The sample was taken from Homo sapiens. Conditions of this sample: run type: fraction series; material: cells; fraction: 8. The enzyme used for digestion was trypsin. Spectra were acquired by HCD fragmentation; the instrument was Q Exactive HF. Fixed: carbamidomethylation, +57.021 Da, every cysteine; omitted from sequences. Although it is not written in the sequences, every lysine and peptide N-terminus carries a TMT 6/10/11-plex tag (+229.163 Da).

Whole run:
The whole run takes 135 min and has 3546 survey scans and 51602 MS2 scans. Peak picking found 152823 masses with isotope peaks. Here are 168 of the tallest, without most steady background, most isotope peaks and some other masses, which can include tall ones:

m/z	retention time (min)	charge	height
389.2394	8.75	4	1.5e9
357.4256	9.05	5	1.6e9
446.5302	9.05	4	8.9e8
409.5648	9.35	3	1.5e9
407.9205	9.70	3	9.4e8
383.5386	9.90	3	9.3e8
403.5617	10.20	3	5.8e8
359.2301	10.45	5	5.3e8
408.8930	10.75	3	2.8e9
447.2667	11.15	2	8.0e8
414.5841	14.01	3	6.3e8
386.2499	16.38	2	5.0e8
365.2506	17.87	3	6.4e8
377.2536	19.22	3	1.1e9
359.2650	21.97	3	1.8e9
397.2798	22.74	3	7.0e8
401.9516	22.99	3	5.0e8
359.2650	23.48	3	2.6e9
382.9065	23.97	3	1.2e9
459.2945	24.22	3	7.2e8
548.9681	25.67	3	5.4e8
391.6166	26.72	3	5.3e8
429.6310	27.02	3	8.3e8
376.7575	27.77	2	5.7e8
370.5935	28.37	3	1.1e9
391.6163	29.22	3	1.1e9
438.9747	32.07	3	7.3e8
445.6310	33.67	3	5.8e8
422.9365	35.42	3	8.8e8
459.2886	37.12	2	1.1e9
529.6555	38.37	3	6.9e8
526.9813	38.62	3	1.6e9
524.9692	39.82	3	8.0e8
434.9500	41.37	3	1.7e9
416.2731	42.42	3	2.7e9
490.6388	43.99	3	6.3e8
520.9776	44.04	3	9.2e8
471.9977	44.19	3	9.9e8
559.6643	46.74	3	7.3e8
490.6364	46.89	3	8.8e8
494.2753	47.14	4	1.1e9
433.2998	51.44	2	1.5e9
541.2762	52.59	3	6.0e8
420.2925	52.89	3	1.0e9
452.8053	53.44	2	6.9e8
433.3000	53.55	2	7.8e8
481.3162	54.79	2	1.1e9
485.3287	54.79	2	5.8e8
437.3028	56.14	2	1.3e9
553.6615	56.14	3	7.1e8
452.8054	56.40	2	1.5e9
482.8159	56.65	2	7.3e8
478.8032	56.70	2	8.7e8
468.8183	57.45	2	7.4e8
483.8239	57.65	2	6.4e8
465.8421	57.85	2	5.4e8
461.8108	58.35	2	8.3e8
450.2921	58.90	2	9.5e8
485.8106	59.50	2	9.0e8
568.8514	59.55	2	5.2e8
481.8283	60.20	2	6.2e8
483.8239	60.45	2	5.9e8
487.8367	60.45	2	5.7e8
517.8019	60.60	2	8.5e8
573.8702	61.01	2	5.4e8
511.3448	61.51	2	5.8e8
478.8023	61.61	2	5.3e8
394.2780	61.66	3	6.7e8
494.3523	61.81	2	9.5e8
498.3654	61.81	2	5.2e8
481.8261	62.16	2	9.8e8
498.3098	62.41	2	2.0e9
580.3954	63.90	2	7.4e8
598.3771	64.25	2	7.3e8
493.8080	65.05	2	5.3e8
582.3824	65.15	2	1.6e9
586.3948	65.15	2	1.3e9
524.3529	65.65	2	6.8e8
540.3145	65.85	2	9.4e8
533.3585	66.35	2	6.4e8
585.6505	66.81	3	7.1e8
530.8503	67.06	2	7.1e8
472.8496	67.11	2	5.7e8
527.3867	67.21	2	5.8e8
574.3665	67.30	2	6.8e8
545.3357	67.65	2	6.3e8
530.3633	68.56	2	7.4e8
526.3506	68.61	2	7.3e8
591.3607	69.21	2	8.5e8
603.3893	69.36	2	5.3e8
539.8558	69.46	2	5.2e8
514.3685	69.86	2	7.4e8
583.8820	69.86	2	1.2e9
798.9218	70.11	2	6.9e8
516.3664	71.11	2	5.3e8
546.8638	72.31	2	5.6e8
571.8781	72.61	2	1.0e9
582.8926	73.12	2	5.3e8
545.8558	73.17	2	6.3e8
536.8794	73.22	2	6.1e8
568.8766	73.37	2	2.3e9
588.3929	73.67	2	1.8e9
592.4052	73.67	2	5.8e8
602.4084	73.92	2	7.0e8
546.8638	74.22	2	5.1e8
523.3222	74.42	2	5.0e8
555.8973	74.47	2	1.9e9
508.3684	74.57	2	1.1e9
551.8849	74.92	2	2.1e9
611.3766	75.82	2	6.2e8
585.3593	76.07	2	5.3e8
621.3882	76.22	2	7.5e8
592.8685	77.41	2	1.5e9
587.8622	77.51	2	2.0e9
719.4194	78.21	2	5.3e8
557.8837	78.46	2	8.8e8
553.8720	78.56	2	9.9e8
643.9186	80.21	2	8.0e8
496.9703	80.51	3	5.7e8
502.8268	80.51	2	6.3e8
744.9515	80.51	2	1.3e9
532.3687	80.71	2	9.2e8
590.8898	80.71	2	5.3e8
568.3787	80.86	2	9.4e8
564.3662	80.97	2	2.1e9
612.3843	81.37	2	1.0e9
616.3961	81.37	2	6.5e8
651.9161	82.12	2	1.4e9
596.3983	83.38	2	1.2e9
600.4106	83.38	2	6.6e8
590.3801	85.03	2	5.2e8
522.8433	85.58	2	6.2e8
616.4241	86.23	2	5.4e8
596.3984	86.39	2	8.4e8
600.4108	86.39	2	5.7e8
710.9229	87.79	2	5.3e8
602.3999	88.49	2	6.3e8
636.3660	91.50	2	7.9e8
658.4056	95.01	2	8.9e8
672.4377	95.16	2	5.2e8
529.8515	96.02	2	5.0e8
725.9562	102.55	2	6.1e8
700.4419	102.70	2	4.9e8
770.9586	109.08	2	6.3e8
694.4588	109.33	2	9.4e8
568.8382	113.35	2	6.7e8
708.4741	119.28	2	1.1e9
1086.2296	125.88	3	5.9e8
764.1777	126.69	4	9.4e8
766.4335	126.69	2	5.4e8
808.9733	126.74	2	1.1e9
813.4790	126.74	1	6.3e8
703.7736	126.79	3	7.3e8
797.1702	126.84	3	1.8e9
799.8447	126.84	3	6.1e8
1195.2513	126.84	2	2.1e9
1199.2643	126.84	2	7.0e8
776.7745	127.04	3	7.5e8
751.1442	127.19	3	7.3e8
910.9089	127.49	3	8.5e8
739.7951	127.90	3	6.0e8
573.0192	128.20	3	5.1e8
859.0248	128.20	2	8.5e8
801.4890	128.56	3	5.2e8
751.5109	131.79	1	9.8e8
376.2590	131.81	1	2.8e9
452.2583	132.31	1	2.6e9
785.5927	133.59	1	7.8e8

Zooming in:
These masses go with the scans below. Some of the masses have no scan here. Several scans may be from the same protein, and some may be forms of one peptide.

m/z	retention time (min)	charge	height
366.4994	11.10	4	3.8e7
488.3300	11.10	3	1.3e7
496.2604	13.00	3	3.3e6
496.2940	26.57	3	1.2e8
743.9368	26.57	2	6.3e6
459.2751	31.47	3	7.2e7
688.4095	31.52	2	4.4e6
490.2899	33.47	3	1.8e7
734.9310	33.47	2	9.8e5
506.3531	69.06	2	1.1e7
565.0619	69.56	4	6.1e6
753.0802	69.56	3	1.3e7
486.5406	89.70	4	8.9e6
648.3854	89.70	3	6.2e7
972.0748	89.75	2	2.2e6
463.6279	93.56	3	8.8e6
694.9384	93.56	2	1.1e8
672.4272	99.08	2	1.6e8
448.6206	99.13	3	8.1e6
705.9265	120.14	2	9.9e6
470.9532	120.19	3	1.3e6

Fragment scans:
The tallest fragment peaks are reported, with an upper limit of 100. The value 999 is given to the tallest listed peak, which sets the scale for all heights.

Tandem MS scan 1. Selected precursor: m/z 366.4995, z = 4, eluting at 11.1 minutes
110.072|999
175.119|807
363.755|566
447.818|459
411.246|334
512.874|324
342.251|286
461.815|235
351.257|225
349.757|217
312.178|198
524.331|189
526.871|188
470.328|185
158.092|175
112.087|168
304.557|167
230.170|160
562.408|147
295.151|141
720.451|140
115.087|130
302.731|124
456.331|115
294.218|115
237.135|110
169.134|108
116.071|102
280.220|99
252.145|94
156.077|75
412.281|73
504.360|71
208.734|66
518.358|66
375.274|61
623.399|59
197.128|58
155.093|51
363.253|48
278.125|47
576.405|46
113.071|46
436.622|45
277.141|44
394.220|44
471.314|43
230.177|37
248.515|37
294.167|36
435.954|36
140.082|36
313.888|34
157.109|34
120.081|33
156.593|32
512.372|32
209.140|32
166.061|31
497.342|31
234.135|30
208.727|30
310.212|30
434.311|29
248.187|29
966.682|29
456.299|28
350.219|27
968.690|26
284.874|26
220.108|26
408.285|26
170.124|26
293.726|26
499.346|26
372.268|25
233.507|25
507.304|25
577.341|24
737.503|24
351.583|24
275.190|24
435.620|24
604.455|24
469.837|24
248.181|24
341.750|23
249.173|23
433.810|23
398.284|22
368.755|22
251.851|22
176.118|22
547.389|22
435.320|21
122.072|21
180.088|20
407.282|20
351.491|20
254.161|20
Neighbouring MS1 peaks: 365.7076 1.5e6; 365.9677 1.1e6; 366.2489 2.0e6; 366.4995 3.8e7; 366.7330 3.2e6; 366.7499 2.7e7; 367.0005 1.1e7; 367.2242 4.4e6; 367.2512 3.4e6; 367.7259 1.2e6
Annotated peaks:
mz,ion
175.119,y1
312.178,y2
156.593,y2^2+
411.246,y3
524.331,y4
623.399,y5
720.451,y6
294.218,b1^2+
372.268,b2^2+
248.515,b2^3+
470.328,b4^2+
313.888,b4^3+
526.871,b5^2+
351.583,b5^3+
576.405,b6^2+
157.109,y1-H2O
158.092,y1-NH3
294.167,y2-H2O
295.151,y2-NH3
394.220,y3-NH3
507.304,y4-NH3
363.755,b2-NH3^2+
412.281,b3-NH3^2+
461.815,b4-NH3^2+
518.358,b5-NH3^2+
169.134,internal-PV-CO
197.128,internal-PV
209.140,internal-VH-CO
237.135,internal-VH
254.161,internal-RP
310.212,internal-PVI
350.219,internal-IVH
110.072,imm H
112.087,imm R-NH3
230.170,whole tag
Top candidate: KRPVIVHR, 99%
Source protein: Threonine--tRNA ligase 1, cytoplasmic (TARS1, P26639)

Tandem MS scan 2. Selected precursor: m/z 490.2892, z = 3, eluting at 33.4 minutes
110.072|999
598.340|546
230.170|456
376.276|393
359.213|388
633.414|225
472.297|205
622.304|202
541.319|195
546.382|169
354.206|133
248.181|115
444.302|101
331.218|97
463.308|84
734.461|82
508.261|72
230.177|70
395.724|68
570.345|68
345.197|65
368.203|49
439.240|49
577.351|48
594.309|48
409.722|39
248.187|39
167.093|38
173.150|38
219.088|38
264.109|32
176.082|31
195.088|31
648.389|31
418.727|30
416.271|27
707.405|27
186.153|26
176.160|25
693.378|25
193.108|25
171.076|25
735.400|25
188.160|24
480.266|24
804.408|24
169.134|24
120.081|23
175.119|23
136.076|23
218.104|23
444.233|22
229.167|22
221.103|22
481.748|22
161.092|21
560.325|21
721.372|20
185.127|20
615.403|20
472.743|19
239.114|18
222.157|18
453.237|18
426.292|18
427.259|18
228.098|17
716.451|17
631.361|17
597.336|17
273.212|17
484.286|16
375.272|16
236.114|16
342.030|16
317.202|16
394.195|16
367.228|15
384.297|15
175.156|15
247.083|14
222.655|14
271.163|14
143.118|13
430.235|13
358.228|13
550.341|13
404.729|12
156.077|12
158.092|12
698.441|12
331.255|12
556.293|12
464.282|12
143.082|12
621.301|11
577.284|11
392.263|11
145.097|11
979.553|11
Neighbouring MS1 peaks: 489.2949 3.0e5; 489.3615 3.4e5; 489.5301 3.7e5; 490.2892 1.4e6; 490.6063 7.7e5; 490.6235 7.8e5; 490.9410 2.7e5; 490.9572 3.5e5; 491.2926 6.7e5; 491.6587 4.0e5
Annotated peaks:
mz,ion
376.276,y1
546.382,y3
633.414,y4
734.461,y5
359.213,b1
472.297,b2
541.319,b3
598.340,b4
735.400,b5
368.203,b5^2+
418.727,b6^2+
615.403,y4-H2O
716.451,y5-H2O
427.259,y6-H2O^2+
979.553,y8-H2O
409.722,b6-H2O^2+
453.237,b7-H2O^2+
481.748,b8-H2O^2+
331.218,a1
444.302,a2
570.345,a4
707.405,a5
484.286,precursor-H2O^3+
167.093,internal-GH-CO
195.088,internal-GH
221.103,internal-HT-H2O
239.114,internal-HT
264.109,internal-S(-h2o)GH
110.072,imm H
230.170,whole tag
Top candidate: EIS(-h2o)GHTSGIK, 85%
Source protein: Serine-threonine kinase receptor-associated protein (STRAP, Q9Y3F4)

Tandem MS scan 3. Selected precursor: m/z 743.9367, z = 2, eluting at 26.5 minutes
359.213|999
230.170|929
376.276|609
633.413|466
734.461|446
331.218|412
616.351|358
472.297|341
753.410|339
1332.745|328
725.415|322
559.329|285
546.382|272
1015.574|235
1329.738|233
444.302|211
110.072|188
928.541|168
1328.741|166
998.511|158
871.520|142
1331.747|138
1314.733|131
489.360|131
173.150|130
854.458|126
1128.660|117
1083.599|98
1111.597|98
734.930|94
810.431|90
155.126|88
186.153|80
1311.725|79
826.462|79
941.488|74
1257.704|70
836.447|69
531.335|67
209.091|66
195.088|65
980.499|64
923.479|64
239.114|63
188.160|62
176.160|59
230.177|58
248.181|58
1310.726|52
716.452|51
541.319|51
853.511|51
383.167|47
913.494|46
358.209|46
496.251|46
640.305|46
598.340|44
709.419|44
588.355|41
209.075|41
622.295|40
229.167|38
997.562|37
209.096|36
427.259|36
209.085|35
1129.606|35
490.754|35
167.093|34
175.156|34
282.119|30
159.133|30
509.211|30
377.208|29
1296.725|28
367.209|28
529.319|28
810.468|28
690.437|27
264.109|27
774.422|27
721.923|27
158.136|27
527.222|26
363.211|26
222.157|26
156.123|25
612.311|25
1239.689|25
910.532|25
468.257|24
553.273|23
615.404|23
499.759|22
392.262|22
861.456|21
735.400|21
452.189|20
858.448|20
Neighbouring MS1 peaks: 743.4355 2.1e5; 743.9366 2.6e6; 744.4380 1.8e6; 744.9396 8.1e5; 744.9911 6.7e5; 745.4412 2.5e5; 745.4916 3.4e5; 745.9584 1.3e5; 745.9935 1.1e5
Compared with scan 2, this peptide measures about 18.01 Da heavier. The peaks in common include scan 2's b1, b2, y1, y3, y4 and y5. Shifted by that mass, divided by the ion's charge: scan 2's b3 to 559.329, b4 to 616.351, b5 to 753.410, b5^2+ to 377.208.
Annotated peaks:
mz,ion
376.276,y1
489.360,y2
546.382,y3
633.413,y4
734.461,y5
871.520,y6
928.541,y7
1015.574,y8
1128.660,y9
359.213,b1
472.297,b2
559.329,b3
616.351,b4
753.410,b5
377.208,b5^2+
854.458,b6
941.488,b7
998.511,b8
499.759,b8^2+
1111.597,b9
615.404,y4-H2O
716.452,y5-H2O
853.511,y6-H2O
427.259,y6-H2O^2+
910.532,y7-H2O
997.562,y8-H2O
541.319,b3-H2O
598.340,b4-H2O
735.400,b5-H2O
836.447,b6-H2O
923.479,b7-H2O
980.499,b8-H2O
490.754,b8-H2O^2+
331.218,a1
444.302,a2
531.335,a3
588.355,a4
725.415,a5
826.462,a6
913.494,a7
1083.599,a9
734.930,precursor-H2O^2+
167.093,internal-GH-CO
195.088,internal-GH
239.114,internal-HT
264.109,internal-SGH-H2O
282.119,internal-SGH
383.167,internal-SGHT
110.072,imm H
230.170,whole tag
Top candidate: EISGHTSGIK, 99%
Source protein: Serine-threonine kinase receptor-associated protein (STRAP, Q9Y3F4)

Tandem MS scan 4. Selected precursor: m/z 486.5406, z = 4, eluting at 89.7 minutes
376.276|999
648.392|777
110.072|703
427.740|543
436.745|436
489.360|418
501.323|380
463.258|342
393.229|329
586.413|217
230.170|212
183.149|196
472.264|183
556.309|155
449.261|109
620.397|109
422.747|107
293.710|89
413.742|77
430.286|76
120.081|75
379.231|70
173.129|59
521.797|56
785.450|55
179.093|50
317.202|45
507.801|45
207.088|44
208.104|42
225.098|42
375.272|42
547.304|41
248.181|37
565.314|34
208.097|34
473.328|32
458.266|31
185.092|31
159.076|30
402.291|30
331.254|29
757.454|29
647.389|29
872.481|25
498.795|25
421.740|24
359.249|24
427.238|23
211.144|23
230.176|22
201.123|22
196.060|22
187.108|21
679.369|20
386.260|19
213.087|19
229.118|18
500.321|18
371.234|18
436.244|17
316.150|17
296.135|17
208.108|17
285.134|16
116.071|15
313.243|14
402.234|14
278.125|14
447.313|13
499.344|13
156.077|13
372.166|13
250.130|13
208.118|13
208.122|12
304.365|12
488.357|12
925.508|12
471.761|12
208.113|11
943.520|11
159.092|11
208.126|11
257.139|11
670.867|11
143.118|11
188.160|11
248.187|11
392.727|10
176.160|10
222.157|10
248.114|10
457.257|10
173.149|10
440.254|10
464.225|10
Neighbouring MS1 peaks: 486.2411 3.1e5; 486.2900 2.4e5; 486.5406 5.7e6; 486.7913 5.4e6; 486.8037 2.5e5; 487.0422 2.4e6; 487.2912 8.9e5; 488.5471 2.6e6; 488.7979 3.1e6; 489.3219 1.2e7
Annotated peaks:
mz,ion
376.276,y1
489.360,y2
586.413,y3
293.710,y3^2+
317.202,b1
430.286,b2
501.323,b3
648.392,b4
785.450,b5
393.229,b5^2+
872.481,b6
436.745,b6^2+
943.520,b7
472.264,b7^2+
521.797,b8^2+
565.314,b9^2+
679.369,b11^2+
359.249,y1-NH3
427.740,b6-H2O^2+
925.508,b7-H2O
463.258,b7-H2O^2+
556.309,b9-H2O^2+
402.291,a2
473.328,a3
620.397,a4
757.454,a5
159.076,internal-SA
173.129,internal-SL-CO
183.149,internal-PI-CO
185.092,internal-DP-CO
187.108,internal-VS
201.123,internal-SL
207.088,internal-HS-H2O
211.144,internal-PI
213.087,internal-DP
225.098,internal-HS
229.118,internal-LD
257.139,internal-FH-CO
278.125,internal-HSA-H2O
285.134,internal-FH
296.135,internal-HSA
316.150,internal-SLD
372.166,internal-FHS
110.072,imm H
120.081,imm F
230.170,whole tag
Top candidate: SIAFHSAVSLDPIK, 99%
Source protein: Serine-threonine kinase receptor-associated protein (STRAP, Q9Y3F4)

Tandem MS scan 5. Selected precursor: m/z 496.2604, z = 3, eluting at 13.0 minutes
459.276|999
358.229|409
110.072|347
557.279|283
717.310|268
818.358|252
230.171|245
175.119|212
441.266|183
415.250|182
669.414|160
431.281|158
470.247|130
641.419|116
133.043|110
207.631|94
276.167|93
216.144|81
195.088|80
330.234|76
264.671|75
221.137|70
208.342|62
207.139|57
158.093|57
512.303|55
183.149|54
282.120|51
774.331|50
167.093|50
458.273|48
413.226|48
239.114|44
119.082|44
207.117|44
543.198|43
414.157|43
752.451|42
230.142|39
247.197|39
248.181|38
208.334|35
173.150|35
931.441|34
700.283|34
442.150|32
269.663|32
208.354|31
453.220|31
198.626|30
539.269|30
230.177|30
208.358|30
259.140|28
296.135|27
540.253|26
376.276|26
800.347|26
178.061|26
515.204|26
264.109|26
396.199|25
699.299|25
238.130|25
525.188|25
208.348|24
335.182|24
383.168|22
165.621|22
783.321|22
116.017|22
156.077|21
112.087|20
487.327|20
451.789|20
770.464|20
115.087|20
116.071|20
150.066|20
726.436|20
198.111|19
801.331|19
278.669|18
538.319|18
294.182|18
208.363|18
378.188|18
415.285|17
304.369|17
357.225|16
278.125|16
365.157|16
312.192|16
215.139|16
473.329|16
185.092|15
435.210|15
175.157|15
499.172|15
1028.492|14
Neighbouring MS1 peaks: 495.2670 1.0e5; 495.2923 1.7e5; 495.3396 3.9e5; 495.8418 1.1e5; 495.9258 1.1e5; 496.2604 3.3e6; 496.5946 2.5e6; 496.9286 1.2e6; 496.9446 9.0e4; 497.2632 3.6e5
Annotated peaks:
mz,ion
175.119,y1
276.167,y2
413.226,y3
207.117,y3^2+
470.247,y4
557.279,y5
717.310,y6
818.358,y7
931.441,y8
1028.492,y9
358.229,b1
459.276,b2
669.414,b4
770.464,b5
158.093,y1-NH3
259.140,y2-NH3
396.199,y3-NH3
198.111,y3-H2O^2+
453.220,y4-NH3
539.269,y5-H2O
540.253,y5-NH3
699.299,y6-H2O
700.283,y6-NH3
800.347,y7-H2O
801.331,y7-NH3
441.266,b2-H2O
538.319,b3-H2O
752.451,b5-H2O
330.234,a1
431.281,a2
641.419,a4
167.093,internal-GH-CO
195.088,internal-GH
215.139,internal-LT
239.114,internal-HT
264.109,internal-SGH-H2O
278.125,internal-GHT-H2O
282.120,internal-SGH
294.182,internal-TPL-H2O
296.135,internal-GHT
312.192,internal-TPL
383.168,internal-SGHT
442.150,internal-CSGH
110.072,imm H
112.087,imm R-NH3
133.043,imm C(cam)
230.171,whole tag
Top candidate: QTPLTCSGHTR, 99%
Source protein: Serine-threonine kinase receptor-associated protein (STRAP, Q9Y3F4)

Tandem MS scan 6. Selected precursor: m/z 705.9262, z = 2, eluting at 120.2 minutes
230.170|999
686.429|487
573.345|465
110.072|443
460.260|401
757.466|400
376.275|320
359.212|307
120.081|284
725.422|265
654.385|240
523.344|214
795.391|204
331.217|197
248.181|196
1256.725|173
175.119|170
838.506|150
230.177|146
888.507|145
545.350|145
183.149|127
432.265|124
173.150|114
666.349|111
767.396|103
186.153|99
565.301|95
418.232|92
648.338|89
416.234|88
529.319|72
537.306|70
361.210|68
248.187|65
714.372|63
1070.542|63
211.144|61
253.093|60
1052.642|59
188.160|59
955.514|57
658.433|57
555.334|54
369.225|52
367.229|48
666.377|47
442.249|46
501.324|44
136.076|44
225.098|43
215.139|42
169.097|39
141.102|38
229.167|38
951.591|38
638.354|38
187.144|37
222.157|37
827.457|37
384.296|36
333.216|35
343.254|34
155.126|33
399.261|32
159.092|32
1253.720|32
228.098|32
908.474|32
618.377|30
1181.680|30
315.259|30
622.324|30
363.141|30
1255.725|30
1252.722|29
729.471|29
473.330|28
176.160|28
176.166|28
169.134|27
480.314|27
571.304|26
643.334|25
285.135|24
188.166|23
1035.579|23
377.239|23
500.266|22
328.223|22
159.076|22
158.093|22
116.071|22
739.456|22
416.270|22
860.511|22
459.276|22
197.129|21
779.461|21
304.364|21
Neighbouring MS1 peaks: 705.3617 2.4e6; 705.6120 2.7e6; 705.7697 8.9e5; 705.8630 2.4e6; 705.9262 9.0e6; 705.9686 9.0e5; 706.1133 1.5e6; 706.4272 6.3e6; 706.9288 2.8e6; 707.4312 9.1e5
Annotated peaks:
mz,ion
376.275,y1
523.344,y2
654.385,y3
725.422,y4
838.506,y5
951.591,y6
1052.642,y7
359.212,b1
460.260,b2
573.345,b3
686.429,b4
757.466,b5
888.507,b6
1035.579,b7
442.249,b2-H2O
555.334,b3-H2O
739.456,b5-H2O
331.217,a1
432.265,a2
545.350,a3
658.433,a4
729.471,a5
860.511,a6
187.144,internal-TL-CO
197.129,internal-TL-H2O
215.139,internal-TL
328.223,internal-TLL
399.261,internal-TLLA
120.081,imm F
230.170,whole tag
Top candidate: ETLLAMFK, 99%
Source protein: Threonine--tRNA ligase 1, cytoplasmic (TARS1, P26639)

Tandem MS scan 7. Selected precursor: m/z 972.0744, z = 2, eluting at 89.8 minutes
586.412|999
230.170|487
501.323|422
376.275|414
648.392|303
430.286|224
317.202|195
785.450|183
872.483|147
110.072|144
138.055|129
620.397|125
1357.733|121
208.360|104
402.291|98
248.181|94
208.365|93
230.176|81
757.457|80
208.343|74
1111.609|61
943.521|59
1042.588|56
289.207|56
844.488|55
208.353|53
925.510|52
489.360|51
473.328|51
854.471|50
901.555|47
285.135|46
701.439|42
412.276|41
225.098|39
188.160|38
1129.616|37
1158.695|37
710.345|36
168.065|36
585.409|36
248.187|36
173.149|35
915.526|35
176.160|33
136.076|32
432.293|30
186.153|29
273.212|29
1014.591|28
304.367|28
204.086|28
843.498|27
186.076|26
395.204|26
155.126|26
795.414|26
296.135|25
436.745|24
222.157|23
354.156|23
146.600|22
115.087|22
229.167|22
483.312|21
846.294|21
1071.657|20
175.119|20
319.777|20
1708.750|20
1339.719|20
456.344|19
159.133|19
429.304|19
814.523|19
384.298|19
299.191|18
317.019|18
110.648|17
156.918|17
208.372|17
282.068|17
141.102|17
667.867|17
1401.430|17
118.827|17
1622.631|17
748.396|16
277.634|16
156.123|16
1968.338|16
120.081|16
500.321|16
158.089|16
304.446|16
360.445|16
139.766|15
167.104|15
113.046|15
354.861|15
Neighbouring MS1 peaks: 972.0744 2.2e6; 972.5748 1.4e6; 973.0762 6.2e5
Same neutral mass as scan 4, at another charge and at about the same time. The peaks in common include that scan's b3, b4, b5, b6, b7, y1, y2 and y3.
Annotated peaks:
mz,ion
376.275,y1
489.360,y2
586.412,y3
701.439,y4
814.523,y5
901.555,y6
1071.657,y8
1158.695,y9
317.202,b1
430.286,b2
501.323,b3
648.392,b4
785.450,b5
872.483,b6
943.521,b7
1042.588,b8
1129.616,b9
1357.733,b11
412.276,b2-H2O
483.312,b3-H2O
854.471,b6-H2O
925.510,b7-H2O
1111.609,b9-H2O
1339.719,b11-H2O
289.207,a1
402.291,a2
473.328,a3
620.397,a4
757.457,a5
844.488,a6
915.526,a7
1014.591,a8
225.098,internal-HS
285.135,internal-FH
296.135,internal-HSA
395.204,internal-HSAV
110.072,imm H
120.081,imm F
230.170,whole tag
Top candidate: SIAFHSAVSLDPIK, 99%
Source protein: Serine-threonine kinase receptor-associated protein (STRAP, Q9Y3F4)

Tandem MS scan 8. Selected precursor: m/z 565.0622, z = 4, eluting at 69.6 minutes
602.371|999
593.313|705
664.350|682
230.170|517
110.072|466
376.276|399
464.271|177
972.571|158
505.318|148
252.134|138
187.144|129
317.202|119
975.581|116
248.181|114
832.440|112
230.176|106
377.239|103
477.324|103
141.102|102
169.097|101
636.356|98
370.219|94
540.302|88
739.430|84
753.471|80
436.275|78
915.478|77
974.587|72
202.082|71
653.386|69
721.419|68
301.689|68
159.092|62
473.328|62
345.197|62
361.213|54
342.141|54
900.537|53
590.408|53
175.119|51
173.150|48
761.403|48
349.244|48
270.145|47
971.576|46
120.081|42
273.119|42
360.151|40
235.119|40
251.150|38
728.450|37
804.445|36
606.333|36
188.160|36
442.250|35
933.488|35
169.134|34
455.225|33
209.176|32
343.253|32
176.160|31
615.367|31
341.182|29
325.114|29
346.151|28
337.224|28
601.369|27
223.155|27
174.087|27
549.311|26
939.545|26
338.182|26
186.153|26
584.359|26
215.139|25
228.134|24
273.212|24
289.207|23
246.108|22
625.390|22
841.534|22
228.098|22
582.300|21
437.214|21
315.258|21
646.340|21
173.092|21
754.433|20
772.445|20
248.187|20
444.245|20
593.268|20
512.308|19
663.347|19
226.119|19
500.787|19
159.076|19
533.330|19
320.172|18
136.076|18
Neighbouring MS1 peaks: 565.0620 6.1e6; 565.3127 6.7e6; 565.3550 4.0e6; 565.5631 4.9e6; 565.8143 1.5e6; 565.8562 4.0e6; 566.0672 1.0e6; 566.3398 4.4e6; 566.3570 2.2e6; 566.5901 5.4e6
Annotated peaks:
mz,ion
376.276,y1
505.318,y2
602.371,y3
301.689,y3^2+
739.430,y4
370.219,y4^2+
939.545,y6
549.311,y8^2+
606.333,y9^2+
442.250,y10^3+
317.202,b1
464.271,b2
593.313,b3
664.350,b4
761.403,b5
832.440,b6
933.488,b7
584.359,y3-H2O
721.419,y4-H2O
361.213,y4-H2O^2+
540.302,y8-H2O^2+
646.340,b4-H2O
915.478,b7-H2O
289.207,a1
436.275,a2
636.356,a4
804.445,a6
141.102,internal-AP-CO
159.076,internal-SA
169.097,internal-AP
173.092,internal-AT
174.087,internal-NS-CO
187.144,internal-TI-CO
202.082,internal-NS
215.139,internal-TI
223.155,internal-LH-CO
228.098,internal-SAS-H2O
228.134,internal-IN
235.119,internal-HP
246.108,internal-SAS
251.150,internal-LH
252.134,internal-PAT-H2O
270.145,internal-PAT
273.119,internal-NSA
320.172,internal-SLH-H2O
338.182,internal-SLH
341.182,internal-APAT
360.151,internal-NSAS
110.072,imm H
120.081,imm F
230.170,whole tag
Top candidate: SFEAPATINSASLHPEK, 99%
Source protein: Serine-threonine kinase receptor-associated protein (STRAP, Q9Y3F4)

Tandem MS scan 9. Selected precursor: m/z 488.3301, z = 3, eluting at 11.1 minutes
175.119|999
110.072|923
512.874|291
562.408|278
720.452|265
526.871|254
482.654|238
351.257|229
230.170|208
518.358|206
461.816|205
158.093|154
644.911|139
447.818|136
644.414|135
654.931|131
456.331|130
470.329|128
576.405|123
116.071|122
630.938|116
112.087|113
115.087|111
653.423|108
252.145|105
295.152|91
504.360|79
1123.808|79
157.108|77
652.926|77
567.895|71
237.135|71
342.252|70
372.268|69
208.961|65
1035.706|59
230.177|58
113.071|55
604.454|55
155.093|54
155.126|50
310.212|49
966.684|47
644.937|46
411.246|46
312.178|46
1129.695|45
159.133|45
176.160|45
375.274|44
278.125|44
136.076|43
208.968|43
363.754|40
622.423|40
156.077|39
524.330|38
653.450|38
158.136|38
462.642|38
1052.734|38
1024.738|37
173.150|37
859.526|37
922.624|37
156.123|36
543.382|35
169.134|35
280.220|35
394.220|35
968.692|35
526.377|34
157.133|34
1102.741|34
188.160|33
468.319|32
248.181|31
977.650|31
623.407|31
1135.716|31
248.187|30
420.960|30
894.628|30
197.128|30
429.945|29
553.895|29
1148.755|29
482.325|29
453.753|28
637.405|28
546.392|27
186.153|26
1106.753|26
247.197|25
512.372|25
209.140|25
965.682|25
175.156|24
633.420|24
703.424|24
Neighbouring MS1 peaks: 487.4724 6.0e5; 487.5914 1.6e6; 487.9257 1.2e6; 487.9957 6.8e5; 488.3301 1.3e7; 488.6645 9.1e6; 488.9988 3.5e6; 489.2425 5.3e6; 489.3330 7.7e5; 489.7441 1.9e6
Same neutral mass as scan 1, at another charge and at about the same time. Recurring here: that scan's b4^2+, b5^2+, b6^2+, y1, y2, y3, y4 and y6.
Annotated peaks:
mz,ion
175.119,y1
312.178,y2
411.246,y3
524.330,y4
720.452,y6
372.268,b2^2+
470.329,b4^2+
1052.734,b5
526.871,b5^2+
576.405,b6^2+
644.937,b7^2+
157.108,y1-H2O
158.093,y1-NH3
295.152,y2-NH3
394.220,y3-NH3
703.424,y6-NH3
859.526,y7-NH3
363.754,b2-NH3^2+
922.624,b4-NH3
461.816,b4-NH3^2+
1035.706,b5-NH3
518.358,b5-NH3^2+
567.895,b6-NH3^2+
1024.738,a5
482.325,precursor-H2O^3+
482.654,precursor-NH3^3+
169.134,internal-PV-CO
197.128,internal-PV
209.140,internal-VH-CO
237.135,internal-VH
310.212,internal-PVI
110.072,imm H
112.087,imm R-NH3
230.170,whole tag
Top candidate: KRPVIVHR, 99%
Source protein: Threonine--tRNA ligase 1, cytoplasmic (TARS1, P26639)

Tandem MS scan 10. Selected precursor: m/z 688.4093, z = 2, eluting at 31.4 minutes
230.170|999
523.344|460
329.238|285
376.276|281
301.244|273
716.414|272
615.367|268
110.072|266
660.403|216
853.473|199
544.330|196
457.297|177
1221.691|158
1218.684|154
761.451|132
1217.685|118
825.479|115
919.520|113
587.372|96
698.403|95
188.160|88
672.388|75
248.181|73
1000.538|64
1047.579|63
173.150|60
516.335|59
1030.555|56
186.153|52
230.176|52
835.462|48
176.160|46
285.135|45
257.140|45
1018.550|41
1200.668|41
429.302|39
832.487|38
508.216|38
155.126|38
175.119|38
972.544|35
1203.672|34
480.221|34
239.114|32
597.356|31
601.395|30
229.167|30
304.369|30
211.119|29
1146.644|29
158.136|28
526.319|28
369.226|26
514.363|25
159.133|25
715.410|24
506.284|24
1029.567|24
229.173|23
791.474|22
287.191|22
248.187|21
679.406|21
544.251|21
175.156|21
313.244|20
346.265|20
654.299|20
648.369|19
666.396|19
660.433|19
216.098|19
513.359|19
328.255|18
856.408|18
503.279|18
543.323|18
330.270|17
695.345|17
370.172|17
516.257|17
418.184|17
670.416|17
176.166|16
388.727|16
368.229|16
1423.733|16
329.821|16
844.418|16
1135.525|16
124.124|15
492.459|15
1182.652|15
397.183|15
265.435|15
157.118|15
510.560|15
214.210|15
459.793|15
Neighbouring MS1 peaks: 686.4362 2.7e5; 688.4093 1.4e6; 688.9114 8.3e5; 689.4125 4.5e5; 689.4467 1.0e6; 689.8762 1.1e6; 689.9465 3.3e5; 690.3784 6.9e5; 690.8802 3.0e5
Annotated peaks:
mz,ion
376.276,y1
523.344,y2
660.403,y3
761.451,y4
832.487,y5
919.520,y6
1047.579,y7
329.238,b1
457.297,b2
544.330,b3
615.367,b4
716.414,b5
853.473,b6
1000.538,b7
1029.567,y7-H2O
1030.555,y7-NH3
526.319,b3-H2O
597.356,b4-H2O
698.403,b5-H2O
835.462,b6-H2O
301.244,a1
429.302,a2
516.335,a3
587.372,a4
825.479,a6
972.544,a7
679.406,precursor-H2O^2+
211.119,internal-TH-CO
216.098,internal-QS
239.114,internal-TH
257.140,internal-HF-CO
285.135,internal-HF
397.183,internal-SATH
110.072,imm H
230.170,whole tag
Top candidate: VQSATHFK, 99%
Source protein: Vacuolar protein sorting-associated protein 4B (VPS4B, O75351) (or a close relative)

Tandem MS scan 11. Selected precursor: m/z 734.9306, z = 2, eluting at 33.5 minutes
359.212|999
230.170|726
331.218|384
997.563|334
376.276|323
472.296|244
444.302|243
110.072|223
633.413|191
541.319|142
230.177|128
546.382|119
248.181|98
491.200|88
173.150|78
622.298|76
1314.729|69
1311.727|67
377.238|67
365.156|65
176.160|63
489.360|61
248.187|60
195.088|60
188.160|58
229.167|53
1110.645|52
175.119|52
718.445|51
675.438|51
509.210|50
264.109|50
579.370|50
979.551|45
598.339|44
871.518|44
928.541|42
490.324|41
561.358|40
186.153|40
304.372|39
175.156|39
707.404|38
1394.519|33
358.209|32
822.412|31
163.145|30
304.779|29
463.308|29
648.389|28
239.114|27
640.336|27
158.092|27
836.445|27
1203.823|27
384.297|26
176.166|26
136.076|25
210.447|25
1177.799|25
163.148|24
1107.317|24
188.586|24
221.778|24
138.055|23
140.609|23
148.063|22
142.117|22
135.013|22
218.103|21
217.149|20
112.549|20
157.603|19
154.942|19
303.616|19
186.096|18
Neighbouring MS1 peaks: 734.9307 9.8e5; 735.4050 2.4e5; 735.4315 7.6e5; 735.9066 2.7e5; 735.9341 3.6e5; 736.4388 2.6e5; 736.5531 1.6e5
The same neutral mass as scan 2, at another charge and at about the same time. Shared peaks include scan 2's b1, b2, b3, b4, y1, y3 and y4.
Annotated peaks:
mz,ion
376.276,y1
489.360,y2
546.382,y3
633.413,y4
871.518,y6
928.541,y7
997.563,y8
1110.645,y9
359.212,b1
472.296,b2
541.319,b3
598.339,b4
836.445,b6
979.551,y8-H2O
331.218,a1
444.302,a2
195.088,internal-GH
239.114,internal-HT
264.109,internal-S(-h2o)GH
365.156,internal-S(-h2o)GHT
110.072,imm H
230.170,whole tag
Top candidate: EIS(-h2o)GHTSGIK, 90%
Source protein: Serine-threonine kinase receptor-associated protein (STRAP, Q9Y3F4)

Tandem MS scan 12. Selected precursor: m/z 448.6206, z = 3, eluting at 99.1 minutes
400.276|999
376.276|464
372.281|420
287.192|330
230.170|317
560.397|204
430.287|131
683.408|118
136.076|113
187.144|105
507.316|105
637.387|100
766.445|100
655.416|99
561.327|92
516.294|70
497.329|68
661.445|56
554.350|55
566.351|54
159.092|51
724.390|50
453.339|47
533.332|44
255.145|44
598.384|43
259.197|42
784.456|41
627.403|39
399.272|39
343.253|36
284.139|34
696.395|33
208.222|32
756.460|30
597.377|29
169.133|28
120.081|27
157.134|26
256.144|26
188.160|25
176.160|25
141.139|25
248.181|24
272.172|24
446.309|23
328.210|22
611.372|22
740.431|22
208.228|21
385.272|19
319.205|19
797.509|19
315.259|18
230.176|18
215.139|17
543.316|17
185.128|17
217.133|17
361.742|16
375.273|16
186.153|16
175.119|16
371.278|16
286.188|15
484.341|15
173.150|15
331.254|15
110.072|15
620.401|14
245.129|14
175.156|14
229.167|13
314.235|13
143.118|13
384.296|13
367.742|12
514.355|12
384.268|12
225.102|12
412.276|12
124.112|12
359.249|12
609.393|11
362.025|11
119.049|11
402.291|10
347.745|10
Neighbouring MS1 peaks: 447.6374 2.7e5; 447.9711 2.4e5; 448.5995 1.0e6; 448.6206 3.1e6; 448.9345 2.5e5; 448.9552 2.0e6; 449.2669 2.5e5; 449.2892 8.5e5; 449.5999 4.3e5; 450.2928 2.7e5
Annotated peaks:
mz,ion
376.276,y1
560.397,y3
661.445,y4
287.192,b1
400.276,b2
497.329,b3
683.408,b4
784.456,b5
359.249,y1-NH3
430.287,y2-NH3
766.445,b5-H2O
259.197,a1
372.281,a2
655.416,a4
756.460,a5
157.134,internal-LA-CO
185.128,internal-LA
187.144,internal-TL-CO
215.139,internal-TL
256.144,internal-PW-CO
284.139,internal-PW
159.092,imm W
230.170,whole tag
Top candidate: GLPWTLAK, 98%
Source protein: Oxaloacetate tautomerase FAHD1, mitochondrial (FAHD1, Q6P587)

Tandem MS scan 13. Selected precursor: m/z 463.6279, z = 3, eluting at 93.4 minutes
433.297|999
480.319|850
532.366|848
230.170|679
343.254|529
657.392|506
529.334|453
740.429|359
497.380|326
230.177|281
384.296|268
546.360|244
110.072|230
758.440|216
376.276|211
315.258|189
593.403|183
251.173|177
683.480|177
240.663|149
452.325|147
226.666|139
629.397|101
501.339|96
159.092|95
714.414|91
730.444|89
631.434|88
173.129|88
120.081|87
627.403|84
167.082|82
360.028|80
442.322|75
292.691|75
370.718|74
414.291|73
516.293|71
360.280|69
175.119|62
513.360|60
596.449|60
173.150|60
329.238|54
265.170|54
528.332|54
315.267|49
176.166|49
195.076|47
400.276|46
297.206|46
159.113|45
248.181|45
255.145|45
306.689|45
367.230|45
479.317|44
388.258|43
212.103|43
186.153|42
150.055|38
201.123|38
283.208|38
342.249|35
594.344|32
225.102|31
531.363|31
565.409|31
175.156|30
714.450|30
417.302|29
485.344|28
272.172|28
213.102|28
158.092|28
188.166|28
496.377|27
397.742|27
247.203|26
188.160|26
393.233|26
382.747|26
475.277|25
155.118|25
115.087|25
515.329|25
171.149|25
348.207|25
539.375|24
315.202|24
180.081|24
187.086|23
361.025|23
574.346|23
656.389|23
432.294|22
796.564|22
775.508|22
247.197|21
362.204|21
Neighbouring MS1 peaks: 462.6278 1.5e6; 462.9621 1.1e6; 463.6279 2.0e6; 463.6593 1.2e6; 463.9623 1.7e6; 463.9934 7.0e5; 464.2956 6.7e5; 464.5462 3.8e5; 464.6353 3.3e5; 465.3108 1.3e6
Annotated peaks:
mz,ion
376.276,y1
433.297,y2
532.366,y3
631.434,y4
343.254,b1
529.334,b2
657.392,b3
758.440,b4
740.429,b4-H2O
315.258,a1
501.339,a2
629.397,a3
730.444,a4
173.129,internal-TV-CO
201.123,internal-TV
159.092,imm W
230.170,whole tag
Top candidate: LWQTVVGK, 99%
Source protein: Serine-threonine kinase receptor-associated protein (STRAP, Q9Y3F4)

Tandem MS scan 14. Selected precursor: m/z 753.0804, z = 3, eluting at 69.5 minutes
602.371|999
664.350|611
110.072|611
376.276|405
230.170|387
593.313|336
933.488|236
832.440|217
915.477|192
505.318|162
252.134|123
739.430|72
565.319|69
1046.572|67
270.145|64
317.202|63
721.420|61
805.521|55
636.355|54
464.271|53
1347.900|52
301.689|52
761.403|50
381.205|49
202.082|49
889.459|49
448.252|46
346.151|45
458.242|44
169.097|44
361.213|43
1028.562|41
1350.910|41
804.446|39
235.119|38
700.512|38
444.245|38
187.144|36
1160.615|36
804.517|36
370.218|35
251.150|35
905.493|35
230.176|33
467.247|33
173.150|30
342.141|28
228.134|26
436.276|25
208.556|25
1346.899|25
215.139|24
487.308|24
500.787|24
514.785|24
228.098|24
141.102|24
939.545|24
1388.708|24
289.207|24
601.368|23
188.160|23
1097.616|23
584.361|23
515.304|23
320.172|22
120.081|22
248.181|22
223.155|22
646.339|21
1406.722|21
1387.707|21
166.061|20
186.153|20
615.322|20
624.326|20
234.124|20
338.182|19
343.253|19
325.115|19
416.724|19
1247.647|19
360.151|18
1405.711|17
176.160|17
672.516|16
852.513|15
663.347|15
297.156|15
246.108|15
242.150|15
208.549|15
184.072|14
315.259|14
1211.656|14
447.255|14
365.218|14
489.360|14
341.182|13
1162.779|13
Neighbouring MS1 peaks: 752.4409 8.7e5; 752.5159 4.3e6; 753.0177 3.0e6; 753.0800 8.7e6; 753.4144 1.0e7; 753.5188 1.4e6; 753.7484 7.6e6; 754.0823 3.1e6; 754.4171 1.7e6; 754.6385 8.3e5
The same neutral mass as scan 8, in a different charge state and at about the same time. The peaks in common include that scan's b7, y1, y2, y3, y3^2+, y4, y4^2+ and y6.
Annotated peaks:
mz,ion
376.276,y1
505.318,y2
602.371,y3
301.689,y3^2+
739.430,y4
370.218,y4^2+
852.513,y5
939.545,y6
1097.616,y8
1211.656,y9
317.202,b1
464.271,b2
593.313,b3
664.350,b4
761.403,b5
832.440,b6
933.488,b7
1046.572,b8
1160.615,b9
1247.647,b10
1405.711,b12
487.308,y2-H2O
584.361,y3-H2O
721.420,y4-H2O
361.213,y4-H2O^2+
646.339,b4-H2O
915.477,b7-H2O
1028.562,b8-H2O
1387.707,b12-H2O
289.207,a1
436.276,a2
565.319,a3
636.355,a4
804.446,a6
905.493,a7
141.102,internal-AP-CO
169.097,internal-AP
184.072,internal-NS-H2O
187.144,internal-TI-CO
202.082,internal-NS
215.139,internal-TI
223.155,internal-LH-CO
228.098,internal-SAS-H2O
228.134,internal-IN
235.119,internal-HP
246.108,internal-SAS
251.150,internal-LH
252.134,internal-PAT-H2O
270.145,internal-PAT
320.172,internal-SLH-H2O
338.182,internal-SLH
341.182,internal-APAT
360.151,internal-NSAS
110.072,imm H
120.081,imm F
230.170,whole tag
1388.708,b12-H2O 13C
1406.722,b12 13C
Top candidate: SFEAPATINSASLHPEK, 99%
Source protein: Serine-threonine kinase receptor-associated protein (STRAP, Q9Y3F4)

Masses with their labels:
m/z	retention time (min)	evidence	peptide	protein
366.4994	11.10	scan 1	KRPVIVHR	TARS1
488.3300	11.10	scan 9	KRPVIVHR	TARS1
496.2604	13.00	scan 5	QTPLTCSGHTR	STRAP
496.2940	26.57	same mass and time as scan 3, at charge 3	EISGHTSGIK	STRAP
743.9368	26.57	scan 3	EISGHTSGIK	STRAP
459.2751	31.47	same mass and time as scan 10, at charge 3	VQSATHFK	VPS4B (or a close relative)
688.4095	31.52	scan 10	VQSATHFK	VPS4B (or a close relative)
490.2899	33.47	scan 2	EIS(-h2o)GHTSGIK	STRAP
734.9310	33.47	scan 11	EIS(-h2o)GHTSGIK	STRAP
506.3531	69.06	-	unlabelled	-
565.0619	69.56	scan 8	SFEAPATINSASLHPEK	STRAP
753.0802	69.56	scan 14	SFEAPATINSASLHPEK	STRAP
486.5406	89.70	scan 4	SIAFHSAVSLDPIK	STRAP
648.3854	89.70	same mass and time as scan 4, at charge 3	SIAFHSAVSLDPIK	STRAP
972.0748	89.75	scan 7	SIAFHSAVSLDPIK	STRAP
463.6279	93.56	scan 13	LWQTVVGK	STRAP
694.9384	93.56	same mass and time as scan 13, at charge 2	LWQTVVGK	STRAP
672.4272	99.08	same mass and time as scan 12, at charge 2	GLPWTLAK	FAHD1
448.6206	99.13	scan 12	GLPWTLAK	FAHD1
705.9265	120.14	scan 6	ETLLAMFK	TARS1
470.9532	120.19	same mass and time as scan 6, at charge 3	ETLLAMFK	TARS1

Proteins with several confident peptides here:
- Scans 1, 6 and 9: 2 peptides of Threonine--tRNA ligase 1, cytoplasmic (TARS1, P26639). These scans cover residues 224-231 and 584-591 of its 723 residues.
- Scans 2, 3, 4, 5, 7, 8, 11, 13 and 14: 5 peptides of Serine-threonine kinase receptor-associated protein (STRAP, Q9Y3F4). These scans cover residues 5-15, 138-147, 205-235 and 291-298 of its 350 residues.